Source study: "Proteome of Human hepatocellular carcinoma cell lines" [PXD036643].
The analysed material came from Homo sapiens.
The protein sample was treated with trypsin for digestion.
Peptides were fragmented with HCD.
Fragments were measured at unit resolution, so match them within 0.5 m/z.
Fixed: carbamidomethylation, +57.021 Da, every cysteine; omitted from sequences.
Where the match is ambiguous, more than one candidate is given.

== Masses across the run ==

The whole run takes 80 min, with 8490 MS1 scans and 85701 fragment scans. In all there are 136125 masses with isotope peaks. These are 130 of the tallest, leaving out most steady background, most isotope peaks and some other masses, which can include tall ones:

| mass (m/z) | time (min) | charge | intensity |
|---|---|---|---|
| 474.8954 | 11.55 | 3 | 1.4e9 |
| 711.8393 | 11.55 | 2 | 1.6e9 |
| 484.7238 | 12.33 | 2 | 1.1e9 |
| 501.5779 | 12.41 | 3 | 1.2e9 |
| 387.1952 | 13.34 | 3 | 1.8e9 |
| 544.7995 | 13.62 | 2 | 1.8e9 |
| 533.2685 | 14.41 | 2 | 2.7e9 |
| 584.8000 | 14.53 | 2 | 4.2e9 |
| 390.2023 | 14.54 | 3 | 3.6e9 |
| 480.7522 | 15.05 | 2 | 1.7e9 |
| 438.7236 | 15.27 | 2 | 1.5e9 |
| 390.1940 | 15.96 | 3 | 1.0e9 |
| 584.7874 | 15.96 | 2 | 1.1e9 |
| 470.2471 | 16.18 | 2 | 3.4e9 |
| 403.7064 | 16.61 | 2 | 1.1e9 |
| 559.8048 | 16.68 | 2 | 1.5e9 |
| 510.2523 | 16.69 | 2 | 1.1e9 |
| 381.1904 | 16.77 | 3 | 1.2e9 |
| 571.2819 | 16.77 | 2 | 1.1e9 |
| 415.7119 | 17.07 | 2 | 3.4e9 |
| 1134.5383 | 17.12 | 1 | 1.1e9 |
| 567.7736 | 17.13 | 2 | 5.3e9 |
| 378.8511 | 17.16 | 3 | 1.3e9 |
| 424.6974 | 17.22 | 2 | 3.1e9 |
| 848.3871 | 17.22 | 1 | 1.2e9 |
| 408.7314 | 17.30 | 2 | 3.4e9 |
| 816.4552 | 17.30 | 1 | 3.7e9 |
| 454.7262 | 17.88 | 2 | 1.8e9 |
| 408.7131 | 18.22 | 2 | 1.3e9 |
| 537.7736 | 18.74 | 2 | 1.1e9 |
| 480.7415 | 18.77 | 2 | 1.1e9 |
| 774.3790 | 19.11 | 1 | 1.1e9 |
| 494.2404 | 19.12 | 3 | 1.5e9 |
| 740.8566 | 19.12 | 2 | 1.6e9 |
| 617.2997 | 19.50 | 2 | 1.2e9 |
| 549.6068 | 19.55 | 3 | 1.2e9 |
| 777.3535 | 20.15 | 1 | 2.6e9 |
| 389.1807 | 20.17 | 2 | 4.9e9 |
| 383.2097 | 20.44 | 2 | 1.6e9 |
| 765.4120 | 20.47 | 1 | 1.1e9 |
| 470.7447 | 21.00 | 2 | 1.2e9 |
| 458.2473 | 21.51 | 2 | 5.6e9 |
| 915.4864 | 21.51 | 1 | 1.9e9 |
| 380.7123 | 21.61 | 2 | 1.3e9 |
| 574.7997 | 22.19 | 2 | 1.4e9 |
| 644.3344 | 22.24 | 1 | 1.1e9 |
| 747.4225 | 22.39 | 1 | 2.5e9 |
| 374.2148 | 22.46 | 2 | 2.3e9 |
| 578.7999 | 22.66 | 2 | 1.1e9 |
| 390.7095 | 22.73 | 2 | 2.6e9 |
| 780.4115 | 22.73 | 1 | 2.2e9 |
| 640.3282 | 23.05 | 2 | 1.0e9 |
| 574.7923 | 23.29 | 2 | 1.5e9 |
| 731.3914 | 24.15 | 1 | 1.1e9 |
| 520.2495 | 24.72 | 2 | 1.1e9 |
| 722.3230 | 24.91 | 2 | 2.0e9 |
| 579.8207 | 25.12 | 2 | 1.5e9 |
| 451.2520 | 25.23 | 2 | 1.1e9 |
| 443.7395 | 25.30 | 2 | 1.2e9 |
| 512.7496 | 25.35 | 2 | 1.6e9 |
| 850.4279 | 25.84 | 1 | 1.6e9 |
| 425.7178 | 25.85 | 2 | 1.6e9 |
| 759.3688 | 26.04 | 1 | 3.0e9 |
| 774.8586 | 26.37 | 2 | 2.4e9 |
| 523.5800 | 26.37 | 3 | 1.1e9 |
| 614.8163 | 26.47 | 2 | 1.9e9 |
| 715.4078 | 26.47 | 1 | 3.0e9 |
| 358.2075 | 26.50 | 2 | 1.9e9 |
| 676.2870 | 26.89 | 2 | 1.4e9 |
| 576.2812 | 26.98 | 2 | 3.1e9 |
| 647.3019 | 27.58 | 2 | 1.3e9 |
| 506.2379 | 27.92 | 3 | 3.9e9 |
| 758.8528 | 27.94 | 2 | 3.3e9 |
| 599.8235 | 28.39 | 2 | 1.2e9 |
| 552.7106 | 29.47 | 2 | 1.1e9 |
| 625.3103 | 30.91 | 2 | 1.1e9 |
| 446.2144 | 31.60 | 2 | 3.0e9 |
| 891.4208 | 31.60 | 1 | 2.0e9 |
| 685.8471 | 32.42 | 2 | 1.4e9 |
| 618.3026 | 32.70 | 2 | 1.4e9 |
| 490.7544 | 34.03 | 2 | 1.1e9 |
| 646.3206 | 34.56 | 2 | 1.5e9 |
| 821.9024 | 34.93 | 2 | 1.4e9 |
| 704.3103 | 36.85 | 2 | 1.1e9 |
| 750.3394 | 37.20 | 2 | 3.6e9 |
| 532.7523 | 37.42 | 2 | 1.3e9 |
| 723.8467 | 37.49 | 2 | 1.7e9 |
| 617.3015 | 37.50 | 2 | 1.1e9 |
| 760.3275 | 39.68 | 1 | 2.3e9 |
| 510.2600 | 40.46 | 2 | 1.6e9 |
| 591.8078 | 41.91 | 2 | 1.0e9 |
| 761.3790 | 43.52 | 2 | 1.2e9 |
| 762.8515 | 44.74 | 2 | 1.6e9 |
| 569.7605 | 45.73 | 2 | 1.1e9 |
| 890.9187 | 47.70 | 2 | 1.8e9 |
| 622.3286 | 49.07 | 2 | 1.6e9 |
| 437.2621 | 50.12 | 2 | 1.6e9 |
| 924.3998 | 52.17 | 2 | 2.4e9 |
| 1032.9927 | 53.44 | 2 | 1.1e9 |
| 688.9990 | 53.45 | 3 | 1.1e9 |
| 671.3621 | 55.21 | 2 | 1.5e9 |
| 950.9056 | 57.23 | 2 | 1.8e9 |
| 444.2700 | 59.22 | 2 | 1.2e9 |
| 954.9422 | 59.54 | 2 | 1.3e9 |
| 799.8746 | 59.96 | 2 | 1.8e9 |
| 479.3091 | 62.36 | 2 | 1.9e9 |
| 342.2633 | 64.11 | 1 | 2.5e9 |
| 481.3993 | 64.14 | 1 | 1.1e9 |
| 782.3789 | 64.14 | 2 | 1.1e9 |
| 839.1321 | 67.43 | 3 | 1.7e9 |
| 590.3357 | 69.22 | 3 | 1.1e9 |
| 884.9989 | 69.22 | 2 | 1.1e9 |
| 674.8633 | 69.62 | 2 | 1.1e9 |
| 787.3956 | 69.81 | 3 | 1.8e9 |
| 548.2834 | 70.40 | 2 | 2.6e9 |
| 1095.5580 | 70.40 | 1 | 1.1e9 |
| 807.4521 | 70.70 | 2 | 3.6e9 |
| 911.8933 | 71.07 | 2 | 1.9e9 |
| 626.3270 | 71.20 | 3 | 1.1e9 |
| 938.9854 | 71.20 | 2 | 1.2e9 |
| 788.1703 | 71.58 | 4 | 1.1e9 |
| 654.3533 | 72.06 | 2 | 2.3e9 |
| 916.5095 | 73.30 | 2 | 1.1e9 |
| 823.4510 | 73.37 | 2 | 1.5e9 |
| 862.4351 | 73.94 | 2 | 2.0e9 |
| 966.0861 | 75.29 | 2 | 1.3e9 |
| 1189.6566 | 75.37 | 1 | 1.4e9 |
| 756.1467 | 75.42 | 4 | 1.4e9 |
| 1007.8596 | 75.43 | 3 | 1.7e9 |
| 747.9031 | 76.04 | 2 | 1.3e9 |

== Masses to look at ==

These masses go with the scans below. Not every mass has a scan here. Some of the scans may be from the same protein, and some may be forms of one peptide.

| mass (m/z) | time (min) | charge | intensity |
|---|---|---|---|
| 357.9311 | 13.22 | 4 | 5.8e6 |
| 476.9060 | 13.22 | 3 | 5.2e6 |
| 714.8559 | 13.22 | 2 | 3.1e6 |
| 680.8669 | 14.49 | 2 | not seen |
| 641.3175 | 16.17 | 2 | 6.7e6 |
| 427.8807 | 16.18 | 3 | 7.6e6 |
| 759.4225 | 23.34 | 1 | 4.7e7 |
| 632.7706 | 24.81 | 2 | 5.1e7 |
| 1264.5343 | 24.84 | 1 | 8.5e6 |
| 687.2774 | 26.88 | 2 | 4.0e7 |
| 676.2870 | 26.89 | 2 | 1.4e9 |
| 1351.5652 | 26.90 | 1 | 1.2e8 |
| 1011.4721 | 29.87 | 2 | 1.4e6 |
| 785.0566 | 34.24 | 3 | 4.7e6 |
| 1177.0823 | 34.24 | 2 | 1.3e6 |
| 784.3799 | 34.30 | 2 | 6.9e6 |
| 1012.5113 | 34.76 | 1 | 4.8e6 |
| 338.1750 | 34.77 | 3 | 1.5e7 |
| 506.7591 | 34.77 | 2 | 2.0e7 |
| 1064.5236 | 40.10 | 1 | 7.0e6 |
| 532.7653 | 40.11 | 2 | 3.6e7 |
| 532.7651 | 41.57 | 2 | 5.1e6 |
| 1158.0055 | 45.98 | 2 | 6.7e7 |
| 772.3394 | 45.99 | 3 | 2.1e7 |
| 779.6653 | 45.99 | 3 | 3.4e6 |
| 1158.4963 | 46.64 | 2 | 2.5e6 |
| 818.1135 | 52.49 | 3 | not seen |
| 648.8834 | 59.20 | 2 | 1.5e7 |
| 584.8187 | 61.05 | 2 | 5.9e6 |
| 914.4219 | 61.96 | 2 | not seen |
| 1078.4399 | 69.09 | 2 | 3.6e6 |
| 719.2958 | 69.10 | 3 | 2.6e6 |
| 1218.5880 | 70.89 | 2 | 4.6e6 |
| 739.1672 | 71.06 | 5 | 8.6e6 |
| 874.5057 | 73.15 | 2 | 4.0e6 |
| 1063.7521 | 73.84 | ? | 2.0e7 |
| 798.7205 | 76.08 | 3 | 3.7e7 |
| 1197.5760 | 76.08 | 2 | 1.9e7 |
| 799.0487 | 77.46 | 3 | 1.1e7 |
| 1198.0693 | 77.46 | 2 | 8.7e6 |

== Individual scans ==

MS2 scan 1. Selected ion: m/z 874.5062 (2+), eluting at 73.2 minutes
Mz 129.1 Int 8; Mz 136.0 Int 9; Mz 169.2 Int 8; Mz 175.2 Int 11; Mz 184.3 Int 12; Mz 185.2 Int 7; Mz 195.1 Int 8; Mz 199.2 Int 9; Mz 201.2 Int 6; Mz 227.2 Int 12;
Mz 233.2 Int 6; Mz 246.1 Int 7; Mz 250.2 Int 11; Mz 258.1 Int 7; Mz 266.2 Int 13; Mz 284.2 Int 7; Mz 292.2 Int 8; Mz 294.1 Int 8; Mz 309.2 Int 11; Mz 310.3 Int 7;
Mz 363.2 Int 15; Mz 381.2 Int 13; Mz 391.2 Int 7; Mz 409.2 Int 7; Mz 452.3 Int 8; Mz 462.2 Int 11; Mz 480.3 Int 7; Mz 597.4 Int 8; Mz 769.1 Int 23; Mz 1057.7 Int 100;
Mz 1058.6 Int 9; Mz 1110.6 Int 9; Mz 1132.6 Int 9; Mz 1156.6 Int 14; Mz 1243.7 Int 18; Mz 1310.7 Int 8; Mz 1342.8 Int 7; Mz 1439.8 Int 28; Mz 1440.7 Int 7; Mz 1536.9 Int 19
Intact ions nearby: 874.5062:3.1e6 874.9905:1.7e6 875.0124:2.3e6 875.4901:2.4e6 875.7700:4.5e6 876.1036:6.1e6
Peaks accounted for:
- 1057.7: y9
- 1439.8: y13
- 769.1: y14++
- 1536.9: y14
- 1243.7: y11
- 1156.6: y10
- 184.3: a2
- 175.2: y1
- 309.2: b3
- 1058.6: y9 13C
- 136.0: immonium Y
- 292.2: b3-NH3
- 195.1: b2-NH3
- 597.4: y5
- 1440.7: y13 13C
- 1342.8: y12
Peptide call: NPPPVSVPYLSPLVLR
Certainty: near certain
Lower-ranked matches: -

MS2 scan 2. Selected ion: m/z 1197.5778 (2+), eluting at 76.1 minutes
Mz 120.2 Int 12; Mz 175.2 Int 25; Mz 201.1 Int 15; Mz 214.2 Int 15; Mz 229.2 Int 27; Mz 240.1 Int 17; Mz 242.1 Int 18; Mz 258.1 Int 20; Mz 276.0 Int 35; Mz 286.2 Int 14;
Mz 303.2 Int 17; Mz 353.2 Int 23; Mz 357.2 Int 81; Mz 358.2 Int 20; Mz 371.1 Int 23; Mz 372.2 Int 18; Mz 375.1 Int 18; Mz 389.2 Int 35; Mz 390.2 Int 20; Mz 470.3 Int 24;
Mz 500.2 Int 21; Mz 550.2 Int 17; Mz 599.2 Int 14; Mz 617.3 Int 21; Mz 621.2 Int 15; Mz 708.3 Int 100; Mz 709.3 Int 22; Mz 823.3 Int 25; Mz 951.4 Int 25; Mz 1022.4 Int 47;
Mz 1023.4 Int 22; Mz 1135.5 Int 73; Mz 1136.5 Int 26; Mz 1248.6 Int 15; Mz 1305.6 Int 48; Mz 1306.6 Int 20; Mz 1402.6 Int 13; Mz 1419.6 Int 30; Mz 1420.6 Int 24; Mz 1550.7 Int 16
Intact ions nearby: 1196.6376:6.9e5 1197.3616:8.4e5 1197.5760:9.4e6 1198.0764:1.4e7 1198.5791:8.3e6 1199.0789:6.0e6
Peaks accounted for:
- 708.3: y6
- 357.2: b3
- 1135.5: y10
- 1305.6: y12
- 1022.4: y9
- 1419.6: y13
- 229.2: b2
- 1136.5: y10 13C
- 823.3: y7
- 951.4: y8
- 175.2: y1
- 1420.6: y13 13C
- 470.3: b4
- 709.3: y6 13C
- 1023.4: y9 13C
- 617.3: b5
- 1306.6: y12 13C
- 358.2: b3 13C
- 390.2: y3
- 303.2: y2
- 550.2: y4
- 1550.7: y14
- 201.1: a2
- 1248.6: y11
- 621.2: y5
- 599.2: b5-H2O
- 1402.6: y13-NH3
- 120.2: immonium F
Peptide call: VEQLFQVMNGILAQDSACSQR
Certainty: near certain
Lower-ranked matches: -

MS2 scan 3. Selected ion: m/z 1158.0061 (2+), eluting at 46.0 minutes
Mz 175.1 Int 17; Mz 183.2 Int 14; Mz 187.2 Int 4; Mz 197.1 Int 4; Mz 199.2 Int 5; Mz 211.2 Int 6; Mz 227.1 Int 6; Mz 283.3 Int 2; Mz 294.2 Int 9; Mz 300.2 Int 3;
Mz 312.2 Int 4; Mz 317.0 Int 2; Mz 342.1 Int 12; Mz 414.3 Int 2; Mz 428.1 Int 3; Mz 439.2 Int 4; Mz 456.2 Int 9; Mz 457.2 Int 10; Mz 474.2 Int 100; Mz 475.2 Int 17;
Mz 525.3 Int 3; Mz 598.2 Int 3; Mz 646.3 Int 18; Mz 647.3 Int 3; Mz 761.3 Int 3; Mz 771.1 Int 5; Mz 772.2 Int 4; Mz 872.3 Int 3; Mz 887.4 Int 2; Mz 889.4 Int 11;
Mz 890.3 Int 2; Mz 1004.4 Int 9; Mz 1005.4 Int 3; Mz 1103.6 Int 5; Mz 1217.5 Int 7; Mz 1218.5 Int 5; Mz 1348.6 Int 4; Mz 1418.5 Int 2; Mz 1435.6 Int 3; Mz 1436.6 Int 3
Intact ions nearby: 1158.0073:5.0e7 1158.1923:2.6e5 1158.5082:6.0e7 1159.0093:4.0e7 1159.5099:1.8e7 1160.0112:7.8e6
Peaks accounted for:
- 474.2: y4
- 646.3: y6
- 475.2: y4 13C
- 175.1: y1
- 889.4: y8
- 457.2: y4-NH3
- 1004.4: y9
- 294.2: b3-H2O
- 456.2: y4-H2O
- 1217.5: y11
- 1218.5: y11 13C
- 1103.6: y10
- 187.2: a2
- 312.2: b3
- 197.1: b2-H2O
- 1348.6: y12
- 761.3: y7
- 1005.4: y9 13C
- 1435.6: y13
- 647.3: y6 13C
- 872.3: y8-NH3
- 1436.6: y13 13C
- 890.3: y8 13C
- 1418.5: y13-NH3
Peptide call: LTPLPEDNSMNVDQDGDPSDR
Certainty: near certain
Lower-ranked matches: -

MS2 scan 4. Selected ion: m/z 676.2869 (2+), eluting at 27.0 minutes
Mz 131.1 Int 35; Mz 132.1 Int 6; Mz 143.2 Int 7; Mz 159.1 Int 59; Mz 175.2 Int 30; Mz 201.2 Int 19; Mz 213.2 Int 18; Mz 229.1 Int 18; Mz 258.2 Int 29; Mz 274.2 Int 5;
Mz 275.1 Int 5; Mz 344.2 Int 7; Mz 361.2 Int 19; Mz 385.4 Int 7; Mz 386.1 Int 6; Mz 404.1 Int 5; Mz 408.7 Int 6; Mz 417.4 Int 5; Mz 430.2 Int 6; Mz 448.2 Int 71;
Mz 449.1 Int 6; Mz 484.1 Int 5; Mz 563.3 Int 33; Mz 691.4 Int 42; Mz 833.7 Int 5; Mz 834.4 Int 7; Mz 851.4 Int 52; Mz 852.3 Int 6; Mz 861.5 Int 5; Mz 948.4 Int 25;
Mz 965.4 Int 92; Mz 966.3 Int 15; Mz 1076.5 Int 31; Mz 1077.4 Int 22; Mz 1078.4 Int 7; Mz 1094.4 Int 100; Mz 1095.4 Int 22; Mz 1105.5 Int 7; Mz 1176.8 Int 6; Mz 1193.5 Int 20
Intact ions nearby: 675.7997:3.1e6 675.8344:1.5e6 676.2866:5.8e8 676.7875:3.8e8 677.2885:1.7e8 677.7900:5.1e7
Peaks accounted for:
- 1094.4: y8
- 965.4: y7
- 448.2: y3
- 851.4: y6
- 691.4: y5
- 131.1: a2
- 563.3: y4
- 175.2: y1
- 258.2: b3
- 948.4: y7-NH3
- 1095.4: y8 13C
- 1193.5: y9
- 361.2: y2
- 966.3: y7 13C
- 834.4: y6-NH3
- 344.2: y2-NH3
- 430.2: y3-H2O
- 852.3: y6 13C
- 449.1: y3 13C
- 484.1: b5-NH3
Peptide call: SAVENCQDSWR
Certainty: near certain
Lower-ranked matches: -

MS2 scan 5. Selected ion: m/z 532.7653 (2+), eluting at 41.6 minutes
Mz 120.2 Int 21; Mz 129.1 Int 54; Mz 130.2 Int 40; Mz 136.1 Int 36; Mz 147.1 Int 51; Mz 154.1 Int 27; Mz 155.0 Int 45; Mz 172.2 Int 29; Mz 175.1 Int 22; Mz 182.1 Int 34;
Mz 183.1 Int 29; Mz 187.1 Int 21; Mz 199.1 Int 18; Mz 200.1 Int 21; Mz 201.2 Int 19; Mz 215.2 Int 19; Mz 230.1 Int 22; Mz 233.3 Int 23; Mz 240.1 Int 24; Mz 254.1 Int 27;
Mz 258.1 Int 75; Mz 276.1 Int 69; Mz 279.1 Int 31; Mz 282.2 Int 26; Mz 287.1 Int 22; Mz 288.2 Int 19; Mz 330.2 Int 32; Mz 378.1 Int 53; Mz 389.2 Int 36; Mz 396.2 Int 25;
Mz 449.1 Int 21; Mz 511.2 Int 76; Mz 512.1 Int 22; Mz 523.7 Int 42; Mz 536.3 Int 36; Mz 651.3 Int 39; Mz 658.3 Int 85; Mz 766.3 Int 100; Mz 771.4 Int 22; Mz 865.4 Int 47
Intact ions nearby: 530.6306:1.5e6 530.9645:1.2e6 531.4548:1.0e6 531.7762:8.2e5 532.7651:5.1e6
Peaks accounted for:
- 766.3: y6
- 658.3: b6-H2O
- 511.2: b5-H2O
- 276.1: y2
- 129.1: y1-H2O
- 147.1: y1
- 865.4: y7
- 523.7: precursor-H2O++
- 651.3: y5
- 389.2: y3
- 536.3: y4
- 182.1: b2-H2O
- 172.2: a2
- 282.2: b3-NH3
- 396.2: b4-H2O
- 512.1: b5-H2O 13C
- 771.4: b7-H2O
- 120.2: immonium F
- 200.1: b2
Peptide call: QAVDDFIEK
Certainty: near certain
Lower-ranked matches: -

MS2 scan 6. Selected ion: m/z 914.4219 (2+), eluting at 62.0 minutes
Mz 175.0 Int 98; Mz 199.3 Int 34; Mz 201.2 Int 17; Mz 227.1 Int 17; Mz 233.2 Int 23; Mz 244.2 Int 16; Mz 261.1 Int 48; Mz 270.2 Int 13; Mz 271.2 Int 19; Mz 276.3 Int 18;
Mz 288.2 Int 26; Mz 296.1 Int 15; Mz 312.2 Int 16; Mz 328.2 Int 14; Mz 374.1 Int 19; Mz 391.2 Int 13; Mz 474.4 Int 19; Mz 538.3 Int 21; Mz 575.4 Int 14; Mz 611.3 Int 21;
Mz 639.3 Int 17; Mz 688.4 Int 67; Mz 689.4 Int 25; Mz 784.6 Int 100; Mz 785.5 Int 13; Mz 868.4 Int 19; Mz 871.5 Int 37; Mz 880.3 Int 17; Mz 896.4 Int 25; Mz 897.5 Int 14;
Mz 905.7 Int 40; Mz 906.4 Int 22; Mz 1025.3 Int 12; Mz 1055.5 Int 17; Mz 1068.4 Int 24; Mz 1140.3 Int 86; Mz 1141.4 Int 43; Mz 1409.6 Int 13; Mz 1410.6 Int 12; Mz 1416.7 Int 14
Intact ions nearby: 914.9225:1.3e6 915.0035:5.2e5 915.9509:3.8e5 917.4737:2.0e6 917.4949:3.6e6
Peaks accounted for:
- 784.6: y13++
- 175.0: y1
- 1140.3: b9
- 688.4: y6
- 261.1: b2
- 1141.4: b9 13C
- 905.7: precursor-H2O++
- 288.2: y2
- 689.4: y6 13C
- 896.4: b7
- 233.2: a2
- 611.3: a5
- 271.2: y2-NH3
- 639.3: b5
- 897.5: b7 13C
- 575.4: y5
- 270.2: y2-H2O
- 1409.6: b12-H2O
- 1025.3: b8
Peptide call: MEVQEQEEDISSLIR plus a sodium ion in place of a proton (+21.982 Da), site not determined
Certainty: very likely
Lower-ranked matches: -

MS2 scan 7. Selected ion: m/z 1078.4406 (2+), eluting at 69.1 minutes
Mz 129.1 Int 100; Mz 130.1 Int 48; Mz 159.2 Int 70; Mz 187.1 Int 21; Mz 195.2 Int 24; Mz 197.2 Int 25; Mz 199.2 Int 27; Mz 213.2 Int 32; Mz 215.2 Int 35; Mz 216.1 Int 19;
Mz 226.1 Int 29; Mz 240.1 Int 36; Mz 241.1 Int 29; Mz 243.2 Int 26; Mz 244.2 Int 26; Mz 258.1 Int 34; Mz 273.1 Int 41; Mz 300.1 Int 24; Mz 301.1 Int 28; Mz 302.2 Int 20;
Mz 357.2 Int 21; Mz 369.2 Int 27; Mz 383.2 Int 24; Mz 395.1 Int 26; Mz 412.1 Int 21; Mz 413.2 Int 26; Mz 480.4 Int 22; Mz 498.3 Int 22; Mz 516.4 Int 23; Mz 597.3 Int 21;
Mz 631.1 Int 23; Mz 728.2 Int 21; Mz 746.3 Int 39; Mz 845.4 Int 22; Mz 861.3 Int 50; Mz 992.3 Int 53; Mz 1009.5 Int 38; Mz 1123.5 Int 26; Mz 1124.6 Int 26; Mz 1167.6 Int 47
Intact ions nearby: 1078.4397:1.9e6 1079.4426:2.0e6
Peaks accounted for:
- 159.2: immonium W
- 992.3: b8
- 861.3: b7
- 746.3: b6
- 240.1: b2-H2O
- 258.1: b2
- 369.2: b3-H2O
- 516.4: b4
- 631.1: b5
- 498.3: b4-H2O
- 728.2: b6-H2O
Peptide call: KEEEDDDMKELENWAGSM
Certainty: very likely
Lower-ranked matches: -

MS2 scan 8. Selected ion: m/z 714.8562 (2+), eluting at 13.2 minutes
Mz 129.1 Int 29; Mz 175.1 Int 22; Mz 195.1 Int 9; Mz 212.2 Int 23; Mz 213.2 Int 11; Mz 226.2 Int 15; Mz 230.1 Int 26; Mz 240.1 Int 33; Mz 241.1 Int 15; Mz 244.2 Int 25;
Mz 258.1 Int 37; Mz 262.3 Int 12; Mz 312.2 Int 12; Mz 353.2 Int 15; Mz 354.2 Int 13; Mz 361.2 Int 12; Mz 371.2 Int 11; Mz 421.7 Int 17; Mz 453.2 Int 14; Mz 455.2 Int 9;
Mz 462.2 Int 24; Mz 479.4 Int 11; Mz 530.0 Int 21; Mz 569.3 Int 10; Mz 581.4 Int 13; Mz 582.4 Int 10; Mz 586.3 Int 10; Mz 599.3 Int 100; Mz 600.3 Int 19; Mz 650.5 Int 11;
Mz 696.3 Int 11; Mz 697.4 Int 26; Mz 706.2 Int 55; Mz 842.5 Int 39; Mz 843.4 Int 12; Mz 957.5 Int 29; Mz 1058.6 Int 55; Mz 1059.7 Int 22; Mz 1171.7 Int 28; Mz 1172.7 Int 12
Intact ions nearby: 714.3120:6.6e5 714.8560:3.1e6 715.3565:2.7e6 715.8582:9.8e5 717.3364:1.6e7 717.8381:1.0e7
Peaks accounted for:
- 599.3: y5
- 1058.6: y9
- 706.2: precursor-H2O++
- 842.5: y7
- 258.1: b2
- 240.1: b2-H2O
- 957.5: y8
- 1171.7: y10
- 230.1: a2
- 697.4: b6-H2O or y6-NH3
- 244.2: y2-H2O
- 462.2: y4
- 1059.7: y9 13C
- 175.1: y1
- 530.0: y9++
- 600.3: y5 13C
- 421.7: y7++
- 353.2: b3-H2O
- 581.4: y5-H2O
- 1172.7: y10 13C
- 262.3: y2
- 843.4: y7 13C
- 361.2: y3
- 696.3: y6-H2O
- 371.2: b3
- 479.4: y8++
- 586.3: y10++
- 569.3: b5-H2O
- 455.2: b4-NH3
Peptide call: QEITDKDHTVSR
Certainty: near certain
Lower-ranked matches: -

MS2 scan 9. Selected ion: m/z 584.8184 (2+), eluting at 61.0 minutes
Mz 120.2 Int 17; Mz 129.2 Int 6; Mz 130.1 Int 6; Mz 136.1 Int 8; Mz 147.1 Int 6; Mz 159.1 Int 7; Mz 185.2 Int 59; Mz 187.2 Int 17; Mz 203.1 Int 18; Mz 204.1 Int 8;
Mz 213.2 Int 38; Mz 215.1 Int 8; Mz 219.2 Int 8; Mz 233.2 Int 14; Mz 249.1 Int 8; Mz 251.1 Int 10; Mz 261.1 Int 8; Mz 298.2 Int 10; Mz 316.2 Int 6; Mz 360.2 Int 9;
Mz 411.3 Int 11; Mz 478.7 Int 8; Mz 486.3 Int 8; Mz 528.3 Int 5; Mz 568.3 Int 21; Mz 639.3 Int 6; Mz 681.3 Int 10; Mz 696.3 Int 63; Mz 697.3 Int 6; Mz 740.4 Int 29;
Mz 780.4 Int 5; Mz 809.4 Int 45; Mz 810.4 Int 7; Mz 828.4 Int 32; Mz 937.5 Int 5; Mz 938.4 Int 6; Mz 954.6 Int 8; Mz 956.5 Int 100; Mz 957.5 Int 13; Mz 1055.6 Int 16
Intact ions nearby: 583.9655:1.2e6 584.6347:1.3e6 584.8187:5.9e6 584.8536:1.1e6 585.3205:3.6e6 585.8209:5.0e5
Peaks accounted for:
- 956.5: y9
- 696.3: y7
- 185.2: a2
- 809.4: y8
- 213.2: b2
- 187.2: y2-NH3
- 120.2: immonium F
- 1055.6: y10
- 957.5: y9 13C
- 360.2: b3
- 478.7: y9++
- 204.1: y2
- 810.4: y8 13C
- 147.1: y1
- 129.2: y1-H2O
- 938.4: y9-H2O
- 639.3: y6
- 697.3: y7 13C
- 937.5: a9
- 780.4: b7
- 528.3: y10++
Peptide call: LVFLGLDNAGK + a sodium ion in place of a proton (+21.982 Da) (site open)
Certainty: very likely
Lower-ranked matches: -

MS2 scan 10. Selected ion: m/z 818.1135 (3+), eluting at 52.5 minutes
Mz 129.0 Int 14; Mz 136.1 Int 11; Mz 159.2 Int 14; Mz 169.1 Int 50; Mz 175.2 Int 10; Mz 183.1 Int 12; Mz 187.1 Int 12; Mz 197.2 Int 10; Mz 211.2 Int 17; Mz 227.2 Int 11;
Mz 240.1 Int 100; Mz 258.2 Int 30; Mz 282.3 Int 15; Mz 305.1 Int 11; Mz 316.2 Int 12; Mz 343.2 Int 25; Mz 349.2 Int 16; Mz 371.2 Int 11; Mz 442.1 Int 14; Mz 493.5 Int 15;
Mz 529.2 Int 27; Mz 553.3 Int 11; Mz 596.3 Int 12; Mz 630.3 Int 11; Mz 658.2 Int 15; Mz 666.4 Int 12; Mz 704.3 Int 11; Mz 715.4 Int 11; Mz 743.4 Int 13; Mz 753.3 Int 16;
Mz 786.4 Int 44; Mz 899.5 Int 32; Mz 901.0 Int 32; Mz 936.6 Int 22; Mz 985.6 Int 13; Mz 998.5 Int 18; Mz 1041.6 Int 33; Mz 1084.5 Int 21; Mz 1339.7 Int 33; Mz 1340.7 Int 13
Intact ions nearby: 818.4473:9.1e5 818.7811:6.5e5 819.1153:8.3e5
Peaks accounted for:
- 240.1: b3-H2O
- 169.1: b2-H2O
- 786.4: y8
- 1339.7: y15
- 1041.6: y22++
- 899.5: y9
- 901.0: y19++
- 258.2: b3
- 529.2: y5
- 343.2: a4
- 936.6: y20++
- 998.5: y10
- 658.2: y6
- 159.2: a2
- 442.1: y4
- 129.0: y1-H2O
- 1340.7: y15 13C
- 187.1: b2
- 305.1: y3
- 371.2: b4
Peptide call: VSALPLAPNHLGGGAVVLGAESHASK
Certainty: near certain
Lower-ranked matches: -

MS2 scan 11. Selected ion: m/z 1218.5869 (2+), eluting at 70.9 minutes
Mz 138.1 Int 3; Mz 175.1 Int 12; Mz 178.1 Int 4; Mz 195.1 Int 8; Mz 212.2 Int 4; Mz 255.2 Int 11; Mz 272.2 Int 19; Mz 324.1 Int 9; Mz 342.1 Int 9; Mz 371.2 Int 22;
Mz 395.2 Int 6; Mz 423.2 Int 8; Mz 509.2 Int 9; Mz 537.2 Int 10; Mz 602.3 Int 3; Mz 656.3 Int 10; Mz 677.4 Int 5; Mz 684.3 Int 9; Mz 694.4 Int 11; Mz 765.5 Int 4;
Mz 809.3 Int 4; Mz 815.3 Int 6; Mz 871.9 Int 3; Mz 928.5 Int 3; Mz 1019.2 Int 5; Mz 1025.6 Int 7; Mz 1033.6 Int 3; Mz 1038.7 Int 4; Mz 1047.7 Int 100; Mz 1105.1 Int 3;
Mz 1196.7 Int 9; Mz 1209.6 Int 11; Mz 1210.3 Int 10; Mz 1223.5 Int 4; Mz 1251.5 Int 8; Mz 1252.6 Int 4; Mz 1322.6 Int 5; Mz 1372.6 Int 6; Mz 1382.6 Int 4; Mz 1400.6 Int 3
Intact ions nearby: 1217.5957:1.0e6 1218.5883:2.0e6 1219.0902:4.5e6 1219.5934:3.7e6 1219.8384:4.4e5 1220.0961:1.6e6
Peaks accounted for: -
Peptide call: no peptide assigned

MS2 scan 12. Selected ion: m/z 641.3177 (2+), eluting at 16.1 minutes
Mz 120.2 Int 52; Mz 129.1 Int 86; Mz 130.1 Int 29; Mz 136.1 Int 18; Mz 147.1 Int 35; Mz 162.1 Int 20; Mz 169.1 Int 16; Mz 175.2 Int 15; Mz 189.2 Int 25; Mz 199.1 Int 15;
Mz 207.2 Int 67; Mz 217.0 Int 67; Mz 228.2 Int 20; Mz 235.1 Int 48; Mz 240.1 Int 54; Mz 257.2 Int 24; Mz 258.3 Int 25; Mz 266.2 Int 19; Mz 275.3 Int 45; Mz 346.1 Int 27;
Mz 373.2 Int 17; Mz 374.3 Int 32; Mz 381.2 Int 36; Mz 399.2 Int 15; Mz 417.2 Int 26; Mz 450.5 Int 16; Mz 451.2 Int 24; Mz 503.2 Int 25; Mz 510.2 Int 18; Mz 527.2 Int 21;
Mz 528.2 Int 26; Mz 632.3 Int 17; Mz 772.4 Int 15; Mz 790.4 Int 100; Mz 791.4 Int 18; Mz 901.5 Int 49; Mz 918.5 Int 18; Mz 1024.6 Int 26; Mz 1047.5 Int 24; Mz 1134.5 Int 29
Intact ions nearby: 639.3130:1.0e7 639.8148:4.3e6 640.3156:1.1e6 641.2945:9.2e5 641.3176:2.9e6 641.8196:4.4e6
Peaks accounted for:
- 790.4: y7
- 129.1: y1-H2O
- 217.0: b2-H2O
- 207.2: a2
- 901.5: y8-NH3
- 235.1: b2
- 275.3: y2
- 147.1: y1
- 374.3: y3
- 1134.5: y10
- 346.1: b3-H2O
- 258.3: y2-NH3
- 503.2: y4
- 257.2: y2-H2O
- 1047.5: y9
- 791.4: y7 13C
- 918.5: y8
- 772.4: y7-H2O
Peptide call: FSEQGTEEVKK
Certainty: near certain
Lower-ranked matches: -

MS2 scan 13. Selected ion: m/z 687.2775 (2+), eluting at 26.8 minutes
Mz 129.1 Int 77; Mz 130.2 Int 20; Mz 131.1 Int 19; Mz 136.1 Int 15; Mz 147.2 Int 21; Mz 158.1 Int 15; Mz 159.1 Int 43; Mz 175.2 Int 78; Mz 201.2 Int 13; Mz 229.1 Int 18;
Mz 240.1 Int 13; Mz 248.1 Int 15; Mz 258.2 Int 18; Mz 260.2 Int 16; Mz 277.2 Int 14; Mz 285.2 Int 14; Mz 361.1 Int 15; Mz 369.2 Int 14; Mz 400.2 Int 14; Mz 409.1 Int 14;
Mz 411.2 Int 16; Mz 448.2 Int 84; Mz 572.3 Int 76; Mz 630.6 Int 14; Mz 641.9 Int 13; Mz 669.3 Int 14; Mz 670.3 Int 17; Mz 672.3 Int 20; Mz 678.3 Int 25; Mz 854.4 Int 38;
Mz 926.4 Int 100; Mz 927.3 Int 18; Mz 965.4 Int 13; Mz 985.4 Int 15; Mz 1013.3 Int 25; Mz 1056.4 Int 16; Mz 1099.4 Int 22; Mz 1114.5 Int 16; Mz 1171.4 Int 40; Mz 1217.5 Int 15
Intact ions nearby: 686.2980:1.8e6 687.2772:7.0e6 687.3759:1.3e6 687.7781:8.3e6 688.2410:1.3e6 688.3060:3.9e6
Compared with scan 4, this peptide measures about 21.98 Da heavier. The peaks in common include that scan's b3, y1, y2, y3 and y7.
Peaks accounted for:
- 926.4: b8
- 448.2: y3
- 175.2: y1
- 1171.4: a10
- 678.3: precursor-H2O++
- 1013.3: b9
- 1099.4: y8-NH3
- 258.2: b3
- 927.3: b8 13C
- 158.1: y1-NH3
- 985.4: a9
- 361.1: y2
- 409.1: b4
- 965.4: y7
- 240.1: b3-H2O
Peptide call: SAVENCQDSWR and a sodium ion in place of a proton (+21.982 Da), position not fixed by the fragments
Certainty: very likely
Lower-ranked matches: -

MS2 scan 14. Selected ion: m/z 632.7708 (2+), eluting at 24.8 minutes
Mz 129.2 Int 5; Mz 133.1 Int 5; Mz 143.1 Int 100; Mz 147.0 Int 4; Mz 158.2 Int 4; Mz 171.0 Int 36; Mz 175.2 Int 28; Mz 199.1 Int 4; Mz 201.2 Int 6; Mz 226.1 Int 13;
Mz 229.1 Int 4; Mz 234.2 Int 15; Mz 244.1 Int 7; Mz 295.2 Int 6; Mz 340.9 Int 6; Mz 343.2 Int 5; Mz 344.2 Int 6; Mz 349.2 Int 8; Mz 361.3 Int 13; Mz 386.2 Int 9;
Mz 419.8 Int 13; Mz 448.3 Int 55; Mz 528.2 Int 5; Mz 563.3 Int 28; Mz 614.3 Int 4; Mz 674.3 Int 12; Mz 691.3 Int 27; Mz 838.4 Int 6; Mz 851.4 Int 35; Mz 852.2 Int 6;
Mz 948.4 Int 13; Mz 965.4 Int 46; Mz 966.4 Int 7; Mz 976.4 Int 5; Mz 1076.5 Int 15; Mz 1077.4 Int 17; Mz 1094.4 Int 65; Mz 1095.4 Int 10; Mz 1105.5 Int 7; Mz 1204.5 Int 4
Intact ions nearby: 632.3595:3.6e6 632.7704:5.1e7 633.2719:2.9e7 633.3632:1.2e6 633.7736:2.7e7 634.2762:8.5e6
Relative to scan 4, this peptide measures about 87.03 Da lighter. The peaks in common include scan 4's y1, y2, y3, y4, y5, y6, y7 and y8. Shifted by that mass: that scan's b3 to 171.0 (b2 here).
Peaks accounted for:
- 143.1: a2
- 1094.4: y8
- 448.3: y3
- 965.4: y7
- 171.0: b2
- 851.4: y6
- 563.3: y4
- 175.2: y1
- 691.3: y5
- 1077.4: y8-NH3
- 1076.5: y8-H2O
- 361.3: y2
- 948.4: y7-NH3
- 674.3: y5-NH3 or a6
- 1095.4: y8 13C
- 386.2: a4
- 966.4: y7 13C
- 344.2: y2-NH3
- 852.2: y6 13C
- 343.2: y2-H2O
- 158.2: y1-NH3
Peptide call: AVENCQDSWR
Certainty: near certain
Lower-ranked matches: -

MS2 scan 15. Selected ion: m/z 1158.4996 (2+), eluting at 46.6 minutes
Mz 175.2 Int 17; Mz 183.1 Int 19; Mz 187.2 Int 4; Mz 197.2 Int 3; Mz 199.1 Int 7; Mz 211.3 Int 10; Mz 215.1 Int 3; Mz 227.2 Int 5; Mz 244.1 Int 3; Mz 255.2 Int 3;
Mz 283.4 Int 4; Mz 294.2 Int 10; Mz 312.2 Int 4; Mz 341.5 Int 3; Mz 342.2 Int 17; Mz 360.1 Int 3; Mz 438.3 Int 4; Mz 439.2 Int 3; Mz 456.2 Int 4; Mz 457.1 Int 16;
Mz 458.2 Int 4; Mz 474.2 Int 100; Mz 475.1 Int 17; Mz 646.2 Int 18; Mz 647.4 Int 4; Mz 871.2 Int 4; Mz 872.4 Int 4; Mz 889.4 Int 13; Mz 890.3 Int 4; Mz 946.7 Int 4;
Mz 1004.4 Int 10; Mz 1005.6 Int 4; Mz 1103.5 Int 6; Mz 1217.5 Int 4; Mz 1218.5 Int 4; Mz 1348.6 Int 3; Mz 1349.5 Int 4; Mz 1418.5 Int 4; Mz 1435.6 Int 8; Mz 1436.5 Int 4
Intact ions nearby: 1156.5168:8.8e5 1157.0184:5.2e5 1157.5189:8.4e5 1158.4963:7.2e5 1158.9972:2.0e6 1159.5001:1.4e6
Against scan 3, the neutral mass is about 0.99 Da heavier. Shared peaks include scan 3's y4, y6, y8, y9, y10, y11, y12 and y13.
Peaks accounted for:
- 474.2: y4
- 646.2: y6
- 175.2: y1
- 475.1: y4 13C
- 457.1: y4-NH3
- 889.4: y8
- 1004.4: y9
- 294.2: b3-H2O
- 1435.6: y13
- 1103.5: y10
- 1436.5: y13 13C
- 1217.5: y11
- 1005.6: y9 13C
- 312.2: b3
- 1418.5: y13-NH3
- 647.4: y6 13C
- 890.3: y8 13C
- 456.2: y4-H2O
- 1218.5: y11 13C
- 458.2: y4-NH3 13C
- 187.2: a2
- 215.1: b2
- 1348.6: y12
- 360.1: y3-NH3
- 197.2: b2-H2O
Peptide call: LTPLPEDN[+0.9840]SMNVDQDGDPSDR
Certainty: toss-up
Lower-ranked matches: LTPLPEDNSMN[+0.9840]VDQDGDPSDR, toss-up
Localization is not certain.

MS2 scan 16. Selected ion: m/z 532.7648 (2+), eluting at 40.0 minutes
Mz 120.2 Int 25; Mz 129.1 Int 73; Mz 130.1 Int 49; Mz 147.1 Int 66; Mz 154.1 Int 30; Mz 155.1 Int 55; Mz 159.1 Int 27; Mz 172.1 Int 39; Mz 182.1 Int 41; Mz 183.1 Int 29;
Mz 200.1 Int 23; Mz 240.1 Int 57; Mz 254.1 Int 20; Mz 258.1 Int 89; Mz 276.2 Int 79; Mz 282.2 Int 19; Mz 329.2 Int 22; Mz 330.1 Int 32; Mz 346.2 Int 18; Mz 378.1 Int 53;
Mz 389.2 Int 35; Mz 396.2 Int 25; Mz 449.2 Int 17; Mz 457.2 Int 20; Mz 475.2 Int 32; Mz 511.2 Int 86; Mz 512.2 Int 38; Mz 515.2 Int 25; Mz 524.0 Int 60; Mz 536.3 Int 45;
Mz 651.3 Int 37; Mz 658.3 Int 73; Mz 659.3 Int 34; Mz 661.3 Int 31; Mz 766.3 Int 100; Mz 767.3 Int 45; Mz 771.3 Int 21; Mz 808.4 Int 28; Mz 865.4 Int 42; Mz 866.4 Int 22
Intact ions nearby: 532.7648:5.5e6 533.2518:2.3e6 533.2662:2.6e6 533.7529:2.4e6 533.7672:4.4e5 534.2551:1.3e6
The same precursor as scan 5, but 2 min earlier. The peaks in common include scan 5's b2, y1, y2, y3, y4, y5, y6 and y7.
Peaks accounted for:
- 766.3: y6
- 511.2: b5-H2O
- 276.2: y2
- 129.1: y1-H2O
- 658.3: b6-H2O
- 147.1: y1
- 524.0: precursor-H2O++
- 536.3: y4
- 767.3: y6 13C
- 865.4: y7
- 182.1: b2-H2O
- 172.1: a2
- 512.2: b5-H2O 13C
- 651.3: y5
- 389.2: y3
- 659.3: b6-H2O 13C
- 120.2: immonium F
- 396.2: b4-H2O
- 200.1: b2
- 866.4: y7 13C
- 771.3: b7-H2O
- 282.2: b3-NH3
Peptide call: QAVDDFIEK
Certainty: near certain
Lower-ranked matches: -

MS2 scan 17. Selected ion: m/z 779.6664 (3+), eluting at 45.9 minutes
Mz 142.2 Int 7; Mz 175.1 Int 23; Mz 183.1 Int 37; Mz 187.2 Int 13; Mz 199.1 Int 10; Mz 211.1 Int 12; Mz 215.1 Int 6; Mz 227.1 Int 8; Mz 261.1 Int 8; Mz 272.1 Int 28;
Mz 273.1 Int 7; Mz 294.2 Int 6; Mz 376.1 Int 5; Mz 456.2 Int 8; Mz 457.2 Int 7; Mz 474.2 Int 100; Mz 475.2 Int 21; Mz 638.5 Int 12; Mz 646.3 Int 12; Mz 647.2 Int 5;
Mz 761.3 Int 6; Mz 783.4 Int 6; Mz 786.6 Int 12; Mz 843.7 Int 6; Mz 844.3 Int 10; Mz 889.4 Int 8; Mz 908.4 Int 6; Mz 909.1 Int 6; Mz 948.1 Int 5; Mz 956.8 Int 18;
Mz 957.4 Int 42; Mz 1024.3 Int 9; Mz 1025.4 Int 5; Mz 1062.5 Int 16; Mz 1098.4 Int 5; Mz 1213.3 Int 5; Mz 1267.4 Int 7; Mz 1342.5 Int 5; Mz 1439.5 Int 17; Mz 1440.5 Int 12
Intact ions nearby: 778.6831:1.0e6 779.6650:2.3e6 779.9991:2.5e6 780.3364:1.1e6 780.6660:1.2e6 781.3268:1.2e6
Peaks accounted for: -
Peptide call: not identified

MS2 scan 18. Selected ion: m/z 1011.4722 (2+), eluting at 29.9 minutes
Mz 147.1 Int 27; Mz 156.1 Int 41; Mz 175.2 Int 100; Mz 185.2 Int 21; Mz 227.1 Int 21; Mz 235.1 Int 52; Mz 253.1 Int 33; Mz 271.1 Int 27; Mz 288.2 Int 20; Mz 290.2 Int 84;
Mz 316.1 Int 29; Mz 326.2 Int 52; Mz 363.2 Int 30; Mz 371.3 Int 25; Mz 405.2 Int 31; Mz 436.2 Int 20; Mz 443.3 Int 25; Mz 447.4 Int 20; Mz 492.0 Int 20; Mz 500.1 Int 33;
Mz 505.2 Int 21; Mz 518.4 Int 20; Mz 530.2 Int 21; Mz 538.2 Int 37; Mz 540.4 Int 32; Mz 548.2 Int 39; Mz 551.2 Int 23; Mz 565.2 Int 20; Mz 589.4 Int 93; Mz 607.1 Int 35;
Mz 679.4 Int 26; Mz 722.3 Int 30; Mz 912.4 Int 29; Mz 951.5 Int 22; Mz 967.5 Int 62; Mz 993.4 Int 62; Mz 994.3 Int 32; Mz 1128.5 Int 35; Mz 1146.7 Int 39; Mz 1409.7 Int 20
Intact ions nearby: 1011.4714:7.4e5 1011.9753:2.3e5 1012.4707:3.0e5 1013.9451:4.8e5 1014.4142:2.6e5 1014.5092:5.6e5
Peaks accounted for:
- 175.2: b2
- 589.4: y5
- 1128.5: y10
- 363.2: y3
- 722.3: a7
- 147.1: y1 or a2
- 271.1: b3-NH3
- 288.2: b3
- 1409.7: y13
- 565.2: y10++
Peptide call: SSLPLDHGSPAQENPESEK
Certainty: near certain
Lower-ranked matches: -

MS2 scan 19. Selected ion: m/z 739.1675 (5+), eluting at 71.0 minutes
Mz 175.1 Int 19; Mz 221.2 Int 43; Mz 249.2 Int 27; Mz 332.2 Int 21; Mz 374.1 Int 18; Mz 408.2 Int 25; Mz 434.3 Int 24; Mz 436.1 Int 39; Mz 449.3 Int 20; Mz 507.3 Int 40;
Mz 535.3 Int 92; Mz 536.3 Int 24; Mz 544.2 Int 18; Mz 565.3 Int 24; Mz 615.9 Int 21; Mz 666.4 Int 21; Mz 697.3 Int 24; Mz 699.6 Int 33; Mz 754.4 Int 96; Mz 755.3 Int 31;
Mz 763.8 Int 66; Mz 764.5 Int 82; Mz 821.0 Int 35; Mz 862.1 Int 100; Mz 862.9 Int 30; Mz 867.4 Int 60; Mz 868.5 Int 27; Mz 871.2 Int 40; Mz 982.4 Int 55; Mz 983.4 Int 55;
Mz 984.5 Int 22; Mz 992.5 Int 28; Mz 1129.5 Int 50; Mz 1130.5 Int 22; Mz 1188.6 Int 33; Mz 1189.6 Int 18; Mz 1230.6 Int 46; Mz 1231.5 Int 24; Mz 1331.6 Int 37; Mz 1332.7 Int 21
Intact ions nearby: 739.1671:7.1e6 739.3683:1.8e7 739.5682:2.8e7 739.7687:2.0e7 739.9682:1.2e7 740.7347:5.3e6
Peaks accounted for:
- 754.4: y7
- 535.3: b5
- 763.8: b14++
- 867.4: y8
- 982.4: y9
- 1129.5: y10
- 1230.6: y11
- 507.3: a5
- 871.2: b16++
- 436.1: b4
- 1331.6: y12
- 699.6: b13++
- 755.3: y7 13C
- 868.5: y8 13C
- 408.2: a4
- 697.3: y6
- 434.3: y8++
- 536.3: b5 13C
- 565.3: y10++
- 1231.5: y11 13C
- 1130.5: y10 13C
- 666.4: y12++
- 1332.7: y12 13C
- 615.9: y11++
- 175.1: y1
- 374.1: y3
Peptide call: LGQHVPTLHPTSEELTIAGMTFTTFDLGGHEQAR
Certainty: very likely
Lower-ranked matches: -

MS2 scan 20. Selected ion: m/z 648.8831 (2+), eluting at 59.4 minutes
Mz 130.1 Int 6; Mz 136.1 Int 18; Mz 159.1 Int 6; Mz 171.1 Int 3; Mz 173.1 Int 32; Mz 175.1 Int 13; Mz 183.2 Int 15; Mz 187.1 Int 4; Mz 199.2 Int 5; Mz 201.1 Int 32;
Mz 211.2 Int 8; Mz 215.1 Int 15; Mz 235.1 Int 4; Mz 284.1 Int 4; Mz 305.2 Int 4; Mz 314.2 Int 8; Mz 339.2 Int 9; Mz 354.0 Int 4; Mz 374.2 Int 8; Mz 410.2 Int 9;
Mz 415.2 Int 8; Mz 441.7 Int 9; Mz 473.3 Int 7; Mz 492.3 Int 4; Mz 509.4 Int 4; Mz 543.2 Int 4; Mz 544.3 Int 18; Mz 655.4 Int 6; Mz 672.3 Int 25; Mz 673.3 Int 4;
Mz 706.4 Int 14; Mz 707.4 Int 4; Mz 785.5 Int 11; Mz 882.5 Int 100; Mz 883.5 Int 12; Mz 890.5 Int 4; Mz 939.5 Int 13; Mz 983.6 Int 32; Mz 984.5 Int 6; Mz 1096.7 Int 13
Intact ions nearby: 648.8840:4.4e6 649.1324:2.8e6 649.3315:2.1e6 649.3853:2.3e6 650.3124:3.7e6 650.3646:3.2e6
Peaks accounted for:
- 882.5: y8
- 173.1: a2
- 201.1: b2
- 983.6: y9
- 672.3: y6
- 544.3: y5
- 183.2: b2-H2O
- 175.1: y1
- 1096.7: y10
- 883.5: y8 13C
- 785.5: y7
- 441.7: y8++
- 314.2: b3
- 374.2: y3
- 415.2: b4
- 473.3: y4
- 655.4: y6-NH3
- 984.5: y9 13C
- 492.3: y9++
- 673.3: y6 13C
Peptide call: SLITPLQAVAQR
Certainty: near certain
Lower-ranked matches: -

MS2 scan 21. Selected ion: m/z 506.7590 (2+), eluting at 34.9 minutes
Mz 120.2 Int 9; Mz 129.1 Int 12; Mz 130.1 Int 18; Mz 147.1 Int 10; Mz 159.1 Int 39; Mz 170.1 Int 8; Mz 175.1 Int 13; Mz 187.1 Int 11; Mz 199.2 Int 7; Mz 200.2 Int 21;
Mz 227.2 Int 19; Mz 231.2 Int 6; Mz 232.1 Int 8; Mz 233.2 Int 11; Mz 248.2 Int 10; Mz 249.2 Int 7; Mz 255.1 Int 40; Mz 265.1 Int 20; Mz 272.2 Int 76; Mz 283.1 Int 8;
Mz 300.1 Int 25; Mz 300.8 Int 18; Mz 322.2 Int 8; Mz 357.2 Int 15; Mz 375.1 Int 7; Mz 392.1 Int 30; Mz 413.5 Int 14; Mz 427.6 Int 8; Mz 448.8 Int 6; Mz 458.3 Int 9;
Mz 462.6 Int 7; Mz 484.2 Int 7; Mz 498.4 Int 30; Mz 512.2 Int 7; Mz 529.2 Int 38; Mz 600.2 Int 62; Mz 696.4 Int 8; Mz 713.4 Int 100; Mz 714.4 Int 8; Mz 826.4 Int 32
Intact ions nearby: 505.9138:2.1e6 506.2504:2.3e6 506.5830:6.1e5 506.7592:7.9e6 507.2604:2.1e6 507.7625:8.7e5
Peaks accounted for:
- 713.4: y6
- 272.2: a2
- 600.2: y5
- 529.2: y4
- 826.4: y7
- 392.1: y3
- 300.1: b2
- 265.1: y4++
- 300.8: y5++
- 357.2: y6++
- 175.1: y1
- 714.4: y6 13C
- 232.1: y2
- 696.4: y6-NH3
- 375.1: y3-NH3
- 512.2: y4-NH3
- 484.2: b4
Peptide call: WLLAHCGR
Certainty: near certain
Lower-ranked matches: -

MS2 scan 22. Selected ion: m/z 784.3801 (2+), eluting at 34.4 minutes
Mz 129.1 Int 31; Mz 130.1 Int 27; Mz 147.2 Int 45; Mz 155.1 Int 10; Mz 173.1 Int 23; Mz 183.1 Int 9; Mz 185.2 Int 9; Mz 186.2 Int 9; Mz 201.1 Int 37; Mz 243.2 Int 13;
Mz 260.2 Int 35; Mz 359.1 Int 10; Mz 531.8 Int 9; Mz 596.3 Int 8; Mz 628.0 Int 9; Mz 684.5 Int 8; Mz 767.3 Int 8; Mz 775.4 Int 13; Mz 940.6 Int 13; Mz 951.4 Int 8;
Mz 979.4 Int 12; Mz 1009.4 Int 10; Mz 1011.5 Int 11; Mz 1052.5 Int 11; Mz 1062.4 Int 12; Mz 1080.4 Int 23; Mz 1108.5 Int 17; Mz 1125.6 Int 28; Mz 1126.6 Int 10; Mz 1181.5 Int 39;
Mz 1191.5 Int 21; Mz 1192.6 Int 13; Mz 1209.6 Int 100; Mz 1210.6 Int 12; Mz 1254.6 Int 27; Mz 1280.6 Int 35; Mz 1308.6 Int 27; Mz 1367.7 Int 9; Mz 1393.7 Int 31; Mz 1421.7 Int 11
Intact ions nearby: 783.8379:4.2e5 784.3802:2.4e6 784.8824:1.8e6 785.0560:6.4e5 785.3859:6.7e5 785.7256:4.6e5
Peaks accounted for: -
Peptide call: none found

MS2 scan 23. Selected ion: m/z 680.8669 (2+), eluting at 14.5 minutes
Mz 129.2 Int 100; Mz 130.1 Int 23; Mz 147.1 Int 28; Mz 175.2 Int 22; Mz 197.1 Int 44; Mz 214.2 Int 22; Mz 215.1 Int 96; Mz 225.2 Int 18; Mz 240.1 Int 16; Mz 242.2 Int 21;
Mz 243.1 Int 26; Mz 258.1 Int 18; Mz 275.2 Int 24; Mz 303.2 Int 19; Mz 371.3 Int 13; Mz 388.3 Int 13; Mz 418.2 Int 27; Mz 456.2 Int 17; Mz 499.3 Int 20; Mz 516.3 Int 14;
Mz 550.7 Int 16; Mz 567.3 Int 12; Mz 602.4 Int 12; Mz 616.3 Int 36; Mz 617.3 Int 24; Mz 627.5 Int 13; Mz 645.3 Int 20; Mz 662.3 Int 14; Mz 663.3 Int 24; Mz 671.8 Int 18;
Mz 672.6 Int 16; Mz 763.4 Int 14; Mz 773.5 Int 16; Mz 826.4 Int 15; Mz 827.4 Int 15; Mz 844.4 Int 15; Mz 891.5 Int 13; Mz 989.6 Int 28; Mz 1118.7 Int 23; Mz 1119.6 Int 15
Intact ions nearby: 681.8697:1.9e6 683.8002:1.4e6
Peaks accounted for:
- 129.2: y1-H2O
- 215.1: a2
- 616.3: y10++
- 147.1: y1
- 989.6: y8
- 243.1: b2
- 275.2: y2
- 1118.7: y9
- 645.3: y5
- 499.3: y4-NH3
- 258.1: y2-NH3
- 225.2: b2-H2O
- 671.8: precursor-H2O++
- 773.5: y6
- 1119.6: y9 13C
- 516.3: y4
- 388.3: y3
- 371.3: y3-NH3
Peptide call: ELESEKEQLKK
Certainty: near certain
Lower-ranked matches: -

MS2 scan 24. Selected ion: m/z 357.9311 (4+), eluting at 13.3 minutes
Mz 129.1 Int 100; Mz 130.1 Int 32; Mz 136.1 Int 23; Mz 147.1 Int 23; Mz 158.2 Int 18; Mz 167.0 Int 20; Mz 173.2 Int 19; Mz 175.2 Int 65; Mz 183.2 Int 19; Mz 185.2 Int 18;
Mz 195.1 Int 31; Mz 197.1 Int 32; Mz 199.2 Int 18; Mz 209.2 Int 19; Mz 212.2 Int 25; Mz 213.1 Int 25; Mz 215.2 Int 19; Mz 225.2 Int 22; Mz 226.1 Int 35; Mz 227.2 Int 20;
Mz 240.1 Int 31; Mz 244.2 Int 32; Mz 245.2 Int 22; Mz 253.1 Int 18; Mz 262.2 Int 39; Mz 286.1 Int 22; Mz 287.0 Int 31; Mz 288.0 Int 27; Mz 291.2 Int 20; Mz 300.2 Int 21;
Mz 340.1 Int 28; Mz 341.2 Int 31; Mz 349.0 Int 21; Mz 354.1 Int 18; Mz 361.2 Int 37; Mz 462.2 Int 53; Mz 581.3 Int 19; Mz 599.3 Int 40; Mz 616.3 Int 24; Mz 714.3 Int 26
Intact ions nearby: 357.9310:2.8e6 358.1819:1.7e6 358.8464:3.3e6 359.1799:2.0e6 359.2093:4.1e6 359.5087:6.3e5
The same neutral mass as scan 8, in a different charge state and at about the same time. Shared peaks include scan 8's y1, y2, y3, y4 and y5.
Peaks accounted for:
- 175.2: y1
- 462.2: y4
- 599.3: y5
- 262.2: y2
- 361.2: y3
- 240.1: b2-H2O
- 714.3: y6
- 300.2: y5++
- 581.3: y5-H2O
- 354.1: b3-NH3
Peptide call: QEITDKDHTVSR
Certainty: near certain
Lower-ranked matches: -

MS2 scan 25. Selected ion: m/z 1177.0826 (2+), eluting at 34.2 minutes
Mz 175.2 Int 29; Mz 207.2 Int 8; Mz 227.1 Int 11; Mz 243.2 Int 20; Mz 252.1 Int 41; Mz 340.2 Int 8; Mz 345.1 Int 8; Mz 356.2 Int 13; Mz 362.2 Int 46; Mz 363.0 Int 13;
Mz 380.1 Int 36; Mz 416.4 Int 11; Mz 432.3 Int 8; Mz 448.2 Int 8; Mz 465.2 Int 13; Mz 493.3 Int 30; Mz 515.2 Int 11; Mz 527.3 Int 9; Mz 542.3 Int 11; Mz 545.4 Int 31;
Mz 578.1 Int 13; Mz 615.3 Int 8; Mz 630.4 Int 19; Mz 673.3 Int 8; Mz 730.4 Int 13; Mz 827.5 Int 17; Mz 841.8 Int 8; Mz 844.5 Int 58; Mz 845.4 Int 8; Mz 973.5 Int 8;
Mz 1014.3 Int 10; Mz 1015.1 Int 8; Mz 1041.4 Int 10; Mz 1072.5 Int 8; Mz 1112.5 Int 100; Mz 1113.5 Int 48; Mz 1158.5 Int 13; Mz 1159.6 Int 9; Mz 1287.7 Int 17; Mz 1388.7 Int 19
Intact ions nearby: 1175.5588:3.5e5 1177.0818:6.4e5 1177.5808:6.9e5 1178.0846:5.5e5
Peaks accounted for:
- 844.5: y7
- 362.2: b3-H2O
- 252.1: b2
- 380.1: b3
- 545.4: y4
- 493.3: b4
- 175.2: y1
- 1388.7: y13
- 827.5: y7-NH3
- 1287.7: y12
- 363.0: b3-H2O 13C
- 730.4: y6-NH3
- 465.2: a4
- 416.4: y3
- 845.4: y7 13C
- 1072.5: y9
- 973.5: y8
Peptide call: HNQIITEETGSAVEPSDEIKR
Certainty: near certain
Lower-ranked matches: -

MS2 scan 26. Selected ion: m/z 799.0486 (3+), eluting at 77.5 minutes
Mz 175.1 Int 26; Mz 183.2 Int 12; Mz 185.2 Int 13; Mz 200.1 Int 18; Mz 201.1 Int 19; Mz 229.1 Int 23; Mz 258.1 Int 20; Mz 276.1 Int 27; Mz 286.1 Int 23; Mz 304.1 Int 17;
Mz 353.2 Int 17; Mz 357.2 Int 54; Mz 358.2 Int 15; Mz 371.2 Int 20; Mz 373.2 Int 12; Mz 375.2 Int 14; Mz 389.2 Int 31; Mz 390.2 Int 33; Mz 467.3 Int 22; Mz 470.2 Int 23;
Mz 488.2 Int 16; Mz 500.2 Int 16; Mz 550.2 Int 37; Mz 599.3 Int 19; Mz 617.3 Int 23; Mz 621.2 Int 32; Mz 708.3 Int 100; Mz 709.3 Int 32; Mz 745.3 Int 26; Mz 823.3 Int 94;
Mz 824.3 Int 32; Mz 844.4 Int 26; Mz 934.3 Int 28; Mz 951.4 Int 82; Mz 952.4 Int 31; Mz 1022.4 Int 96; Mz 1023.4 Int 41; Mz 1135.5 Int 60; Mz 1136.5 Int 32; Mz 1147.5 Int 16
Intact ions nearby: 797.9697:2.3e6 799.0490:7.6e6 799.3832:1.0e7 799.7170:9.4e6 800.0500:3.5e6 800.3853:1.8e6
Against scan 2, this peptide measures about 0.98 Da heavier. Recurring here: that scan's y3, y4, y5, y6, y7, y8, y9 and y10.
Peaks accounted for:
- 708.3: y6
- 1022.4: y9
- 823.3: y7
- 951.4: y8
- 1135.5: y10
- 357.2: b3
- 1023.4: y9 13C
- 550.2: y4
- 390.2: y3
- 621.2: y5
- 824.3: y7 13C
- 709.3: y6 13C
- 1136.5: y10 13C
- 952.4: y8 13C
- 934.3: y8-NH3
- 276.1: y4++
- 844.4: b7
- 175.1: y1
- 745.3: b6
- 617.3: b5
- 470.2: b4
- 286.1: y2-NH3
- 229.1: b2
- 599.3: b5-H2O
- 201.1: a2
- 1147.5: b10
- 488.2: b8++
- 358.2: b3 13C
- 373.2: y3-NH3 or b6++
Peptide call: VEQLFQVMN[+0.9840]GILAQDSACSQR
Certainty: very likely
Lower-ranked matches: -

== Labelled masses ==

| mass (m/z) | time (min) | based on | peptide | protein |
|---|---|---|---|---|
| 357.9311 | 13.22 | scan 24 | QEITDKDHTVSR | ROCK1 |
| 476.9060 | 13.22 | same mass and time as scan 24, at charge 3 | QEITDKDHTVSR | ROCK1 |
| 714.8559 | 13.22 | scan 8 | QEITDKDHTVSR | ROCK1 |
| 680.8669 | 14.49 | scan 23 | ELESEKEQLKK | CCDC88A |
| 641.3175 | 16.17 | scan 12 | FSEQGTEEVKK | CCDC88A |
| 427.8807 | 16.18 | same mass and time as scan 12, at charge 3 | FSEQGTEEVKK | CCDC88A |
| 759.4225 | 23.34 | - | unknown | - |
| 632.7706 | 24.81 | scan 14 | AVENCQDSWR | PGD |
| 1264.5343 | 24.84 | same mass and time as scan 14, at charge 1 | AVENCQDSWR | PGD |
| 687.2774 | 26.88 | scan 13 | SAVENCQDSWR and a sodium ion in place of a proton (+21.982 Da), position not fixed by the fragments | PGD |
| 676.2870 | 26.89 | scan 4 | SAVENCQDSWR | PGD |
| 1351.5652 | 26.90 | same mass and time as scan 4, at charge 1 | SAVENCQDSWR | PGD |
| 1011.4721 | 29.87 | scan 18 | SSLPLDHGSPAQENPESEK | DENND4C |
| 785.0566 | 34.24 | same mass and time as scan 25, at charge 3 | HNQIITEETGSAVEPSDEIKR | DENND4C |
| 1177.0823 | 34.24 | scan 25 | HNQIITEETGSAVEPSDEIKR | DENND4C |
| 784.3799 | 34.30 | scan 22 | unknown | - |
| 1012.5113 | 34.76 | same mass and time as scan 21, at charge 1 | WLLAHCGR | PRKDC |
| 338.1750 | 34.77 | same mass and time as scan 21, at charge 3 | WLLAHCGR | PRKDC |
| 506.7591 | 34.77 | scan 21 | WLLAHCGR | PRKDC |
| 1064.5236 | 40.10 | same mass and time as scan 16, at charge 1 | QAVDDFIEK | PGD |
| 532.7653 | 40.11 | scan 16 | QAVDDFIEK | PGD |
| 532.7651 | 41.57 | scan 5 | QAVDDFIEK | PGD |
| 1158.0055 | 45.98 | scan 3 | LTPLPEDNSMNVDQDGDPSDR | PRKDC |
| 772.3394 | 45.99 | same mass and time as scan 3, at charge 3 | LTPLPEDNSMNVDQDGDPSDR | PRKDC |
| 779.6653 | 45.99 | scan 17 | unknown | - |
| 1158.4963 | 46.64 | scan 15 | LTPLPEDN[+0.9840]SMNVDQDGDPSDR (site uncertain) | PRKDC |
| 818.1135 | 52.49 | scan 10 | VSALPLAPNHLGGGAVVLGAESHASK | STX5 |
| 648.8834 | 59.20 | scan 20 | SLITPLQAVAQR | PRKDC |
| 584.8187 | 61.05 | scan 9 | LVFLGLDNAGK with a sodium ion in place of a proton (+21.982 Da) (unlocalised) | SAR1A (or a close relative) |
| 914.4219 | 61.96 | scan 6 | MEVQEQEEDISSLIR plus a sodium ion in place of a proton (+21.982 Da), site not determined | PRKDC |
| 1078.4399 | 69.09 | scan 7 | KEEEDDDMKELENWAGSM | CHMP4B |
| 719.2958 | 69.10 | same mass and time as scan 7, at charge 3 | KEEEDDDMKELENWAGSM | CHMP4B |
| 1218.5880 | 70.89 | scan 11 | unknown | - |
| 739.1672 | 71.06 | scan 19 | LGQHVPTLHPTSEELTIAGMTFTTFDLGGHEQAR | SAR1A |
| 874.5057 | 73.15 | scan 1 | NPPPVSVPYLSPLVLR | DENND4C |
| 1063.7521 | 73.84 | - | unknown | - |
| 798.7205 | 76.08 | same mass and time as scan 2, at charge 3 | VEQLFQVMNGILAQDSACSQR | PRKDC |
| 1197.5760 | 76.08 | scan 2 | VEQLFQVMNGILAQDSACSQR | PRKDC |
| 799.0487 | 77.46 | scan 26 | VEQLFQVMN[+0.9840]GILAQDSACSQR | PRKDC |
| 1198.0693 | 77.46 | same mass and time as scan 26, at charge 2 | VEQLFQVMN[+0.9840]GILAQDSACSQR | PRKDC |

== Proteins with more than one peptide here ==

- Scans 1, 18 and 25: 3 peptides of DENN domain-containing protein 4C (DENND4C, Q5VZ89). These scans cover residues 1277-1295, 1591-1611 and 1679-1694 of its 1909 residues.
- Scans 2, 3, 6, 15, 20, 21 and 26: 5 peptides of DNA-dependent protein kinase catalytic subunit (PRKDC, P78527). These scans cover residues 1171-1178, 2789-2800, 3197-3232 and 3764-3784 of its 4128 residues.
- Scans 4, 5, 13, 14 and 16: 3 peptides of 6-phosphogluconate dehydrogenase, decarboxylating (PGD, P52209). These scans cover residues 79-87 and 397-407 of its 483 residues.
- Scans 9 and 19: 2 peptides of Small COPII coat GTPase SAR1A (SAR1A, Q9NR31). These scans cover residues 28-38 and 50-83 of its 198 residues. 1 of the peptides could also come from a close relative.
- Scans 12 and 23: 2 peptides of Girdin (CCDC88A, Q3V6T2). These scans cover residues 113-123 and 729-739 of its 1871 residues.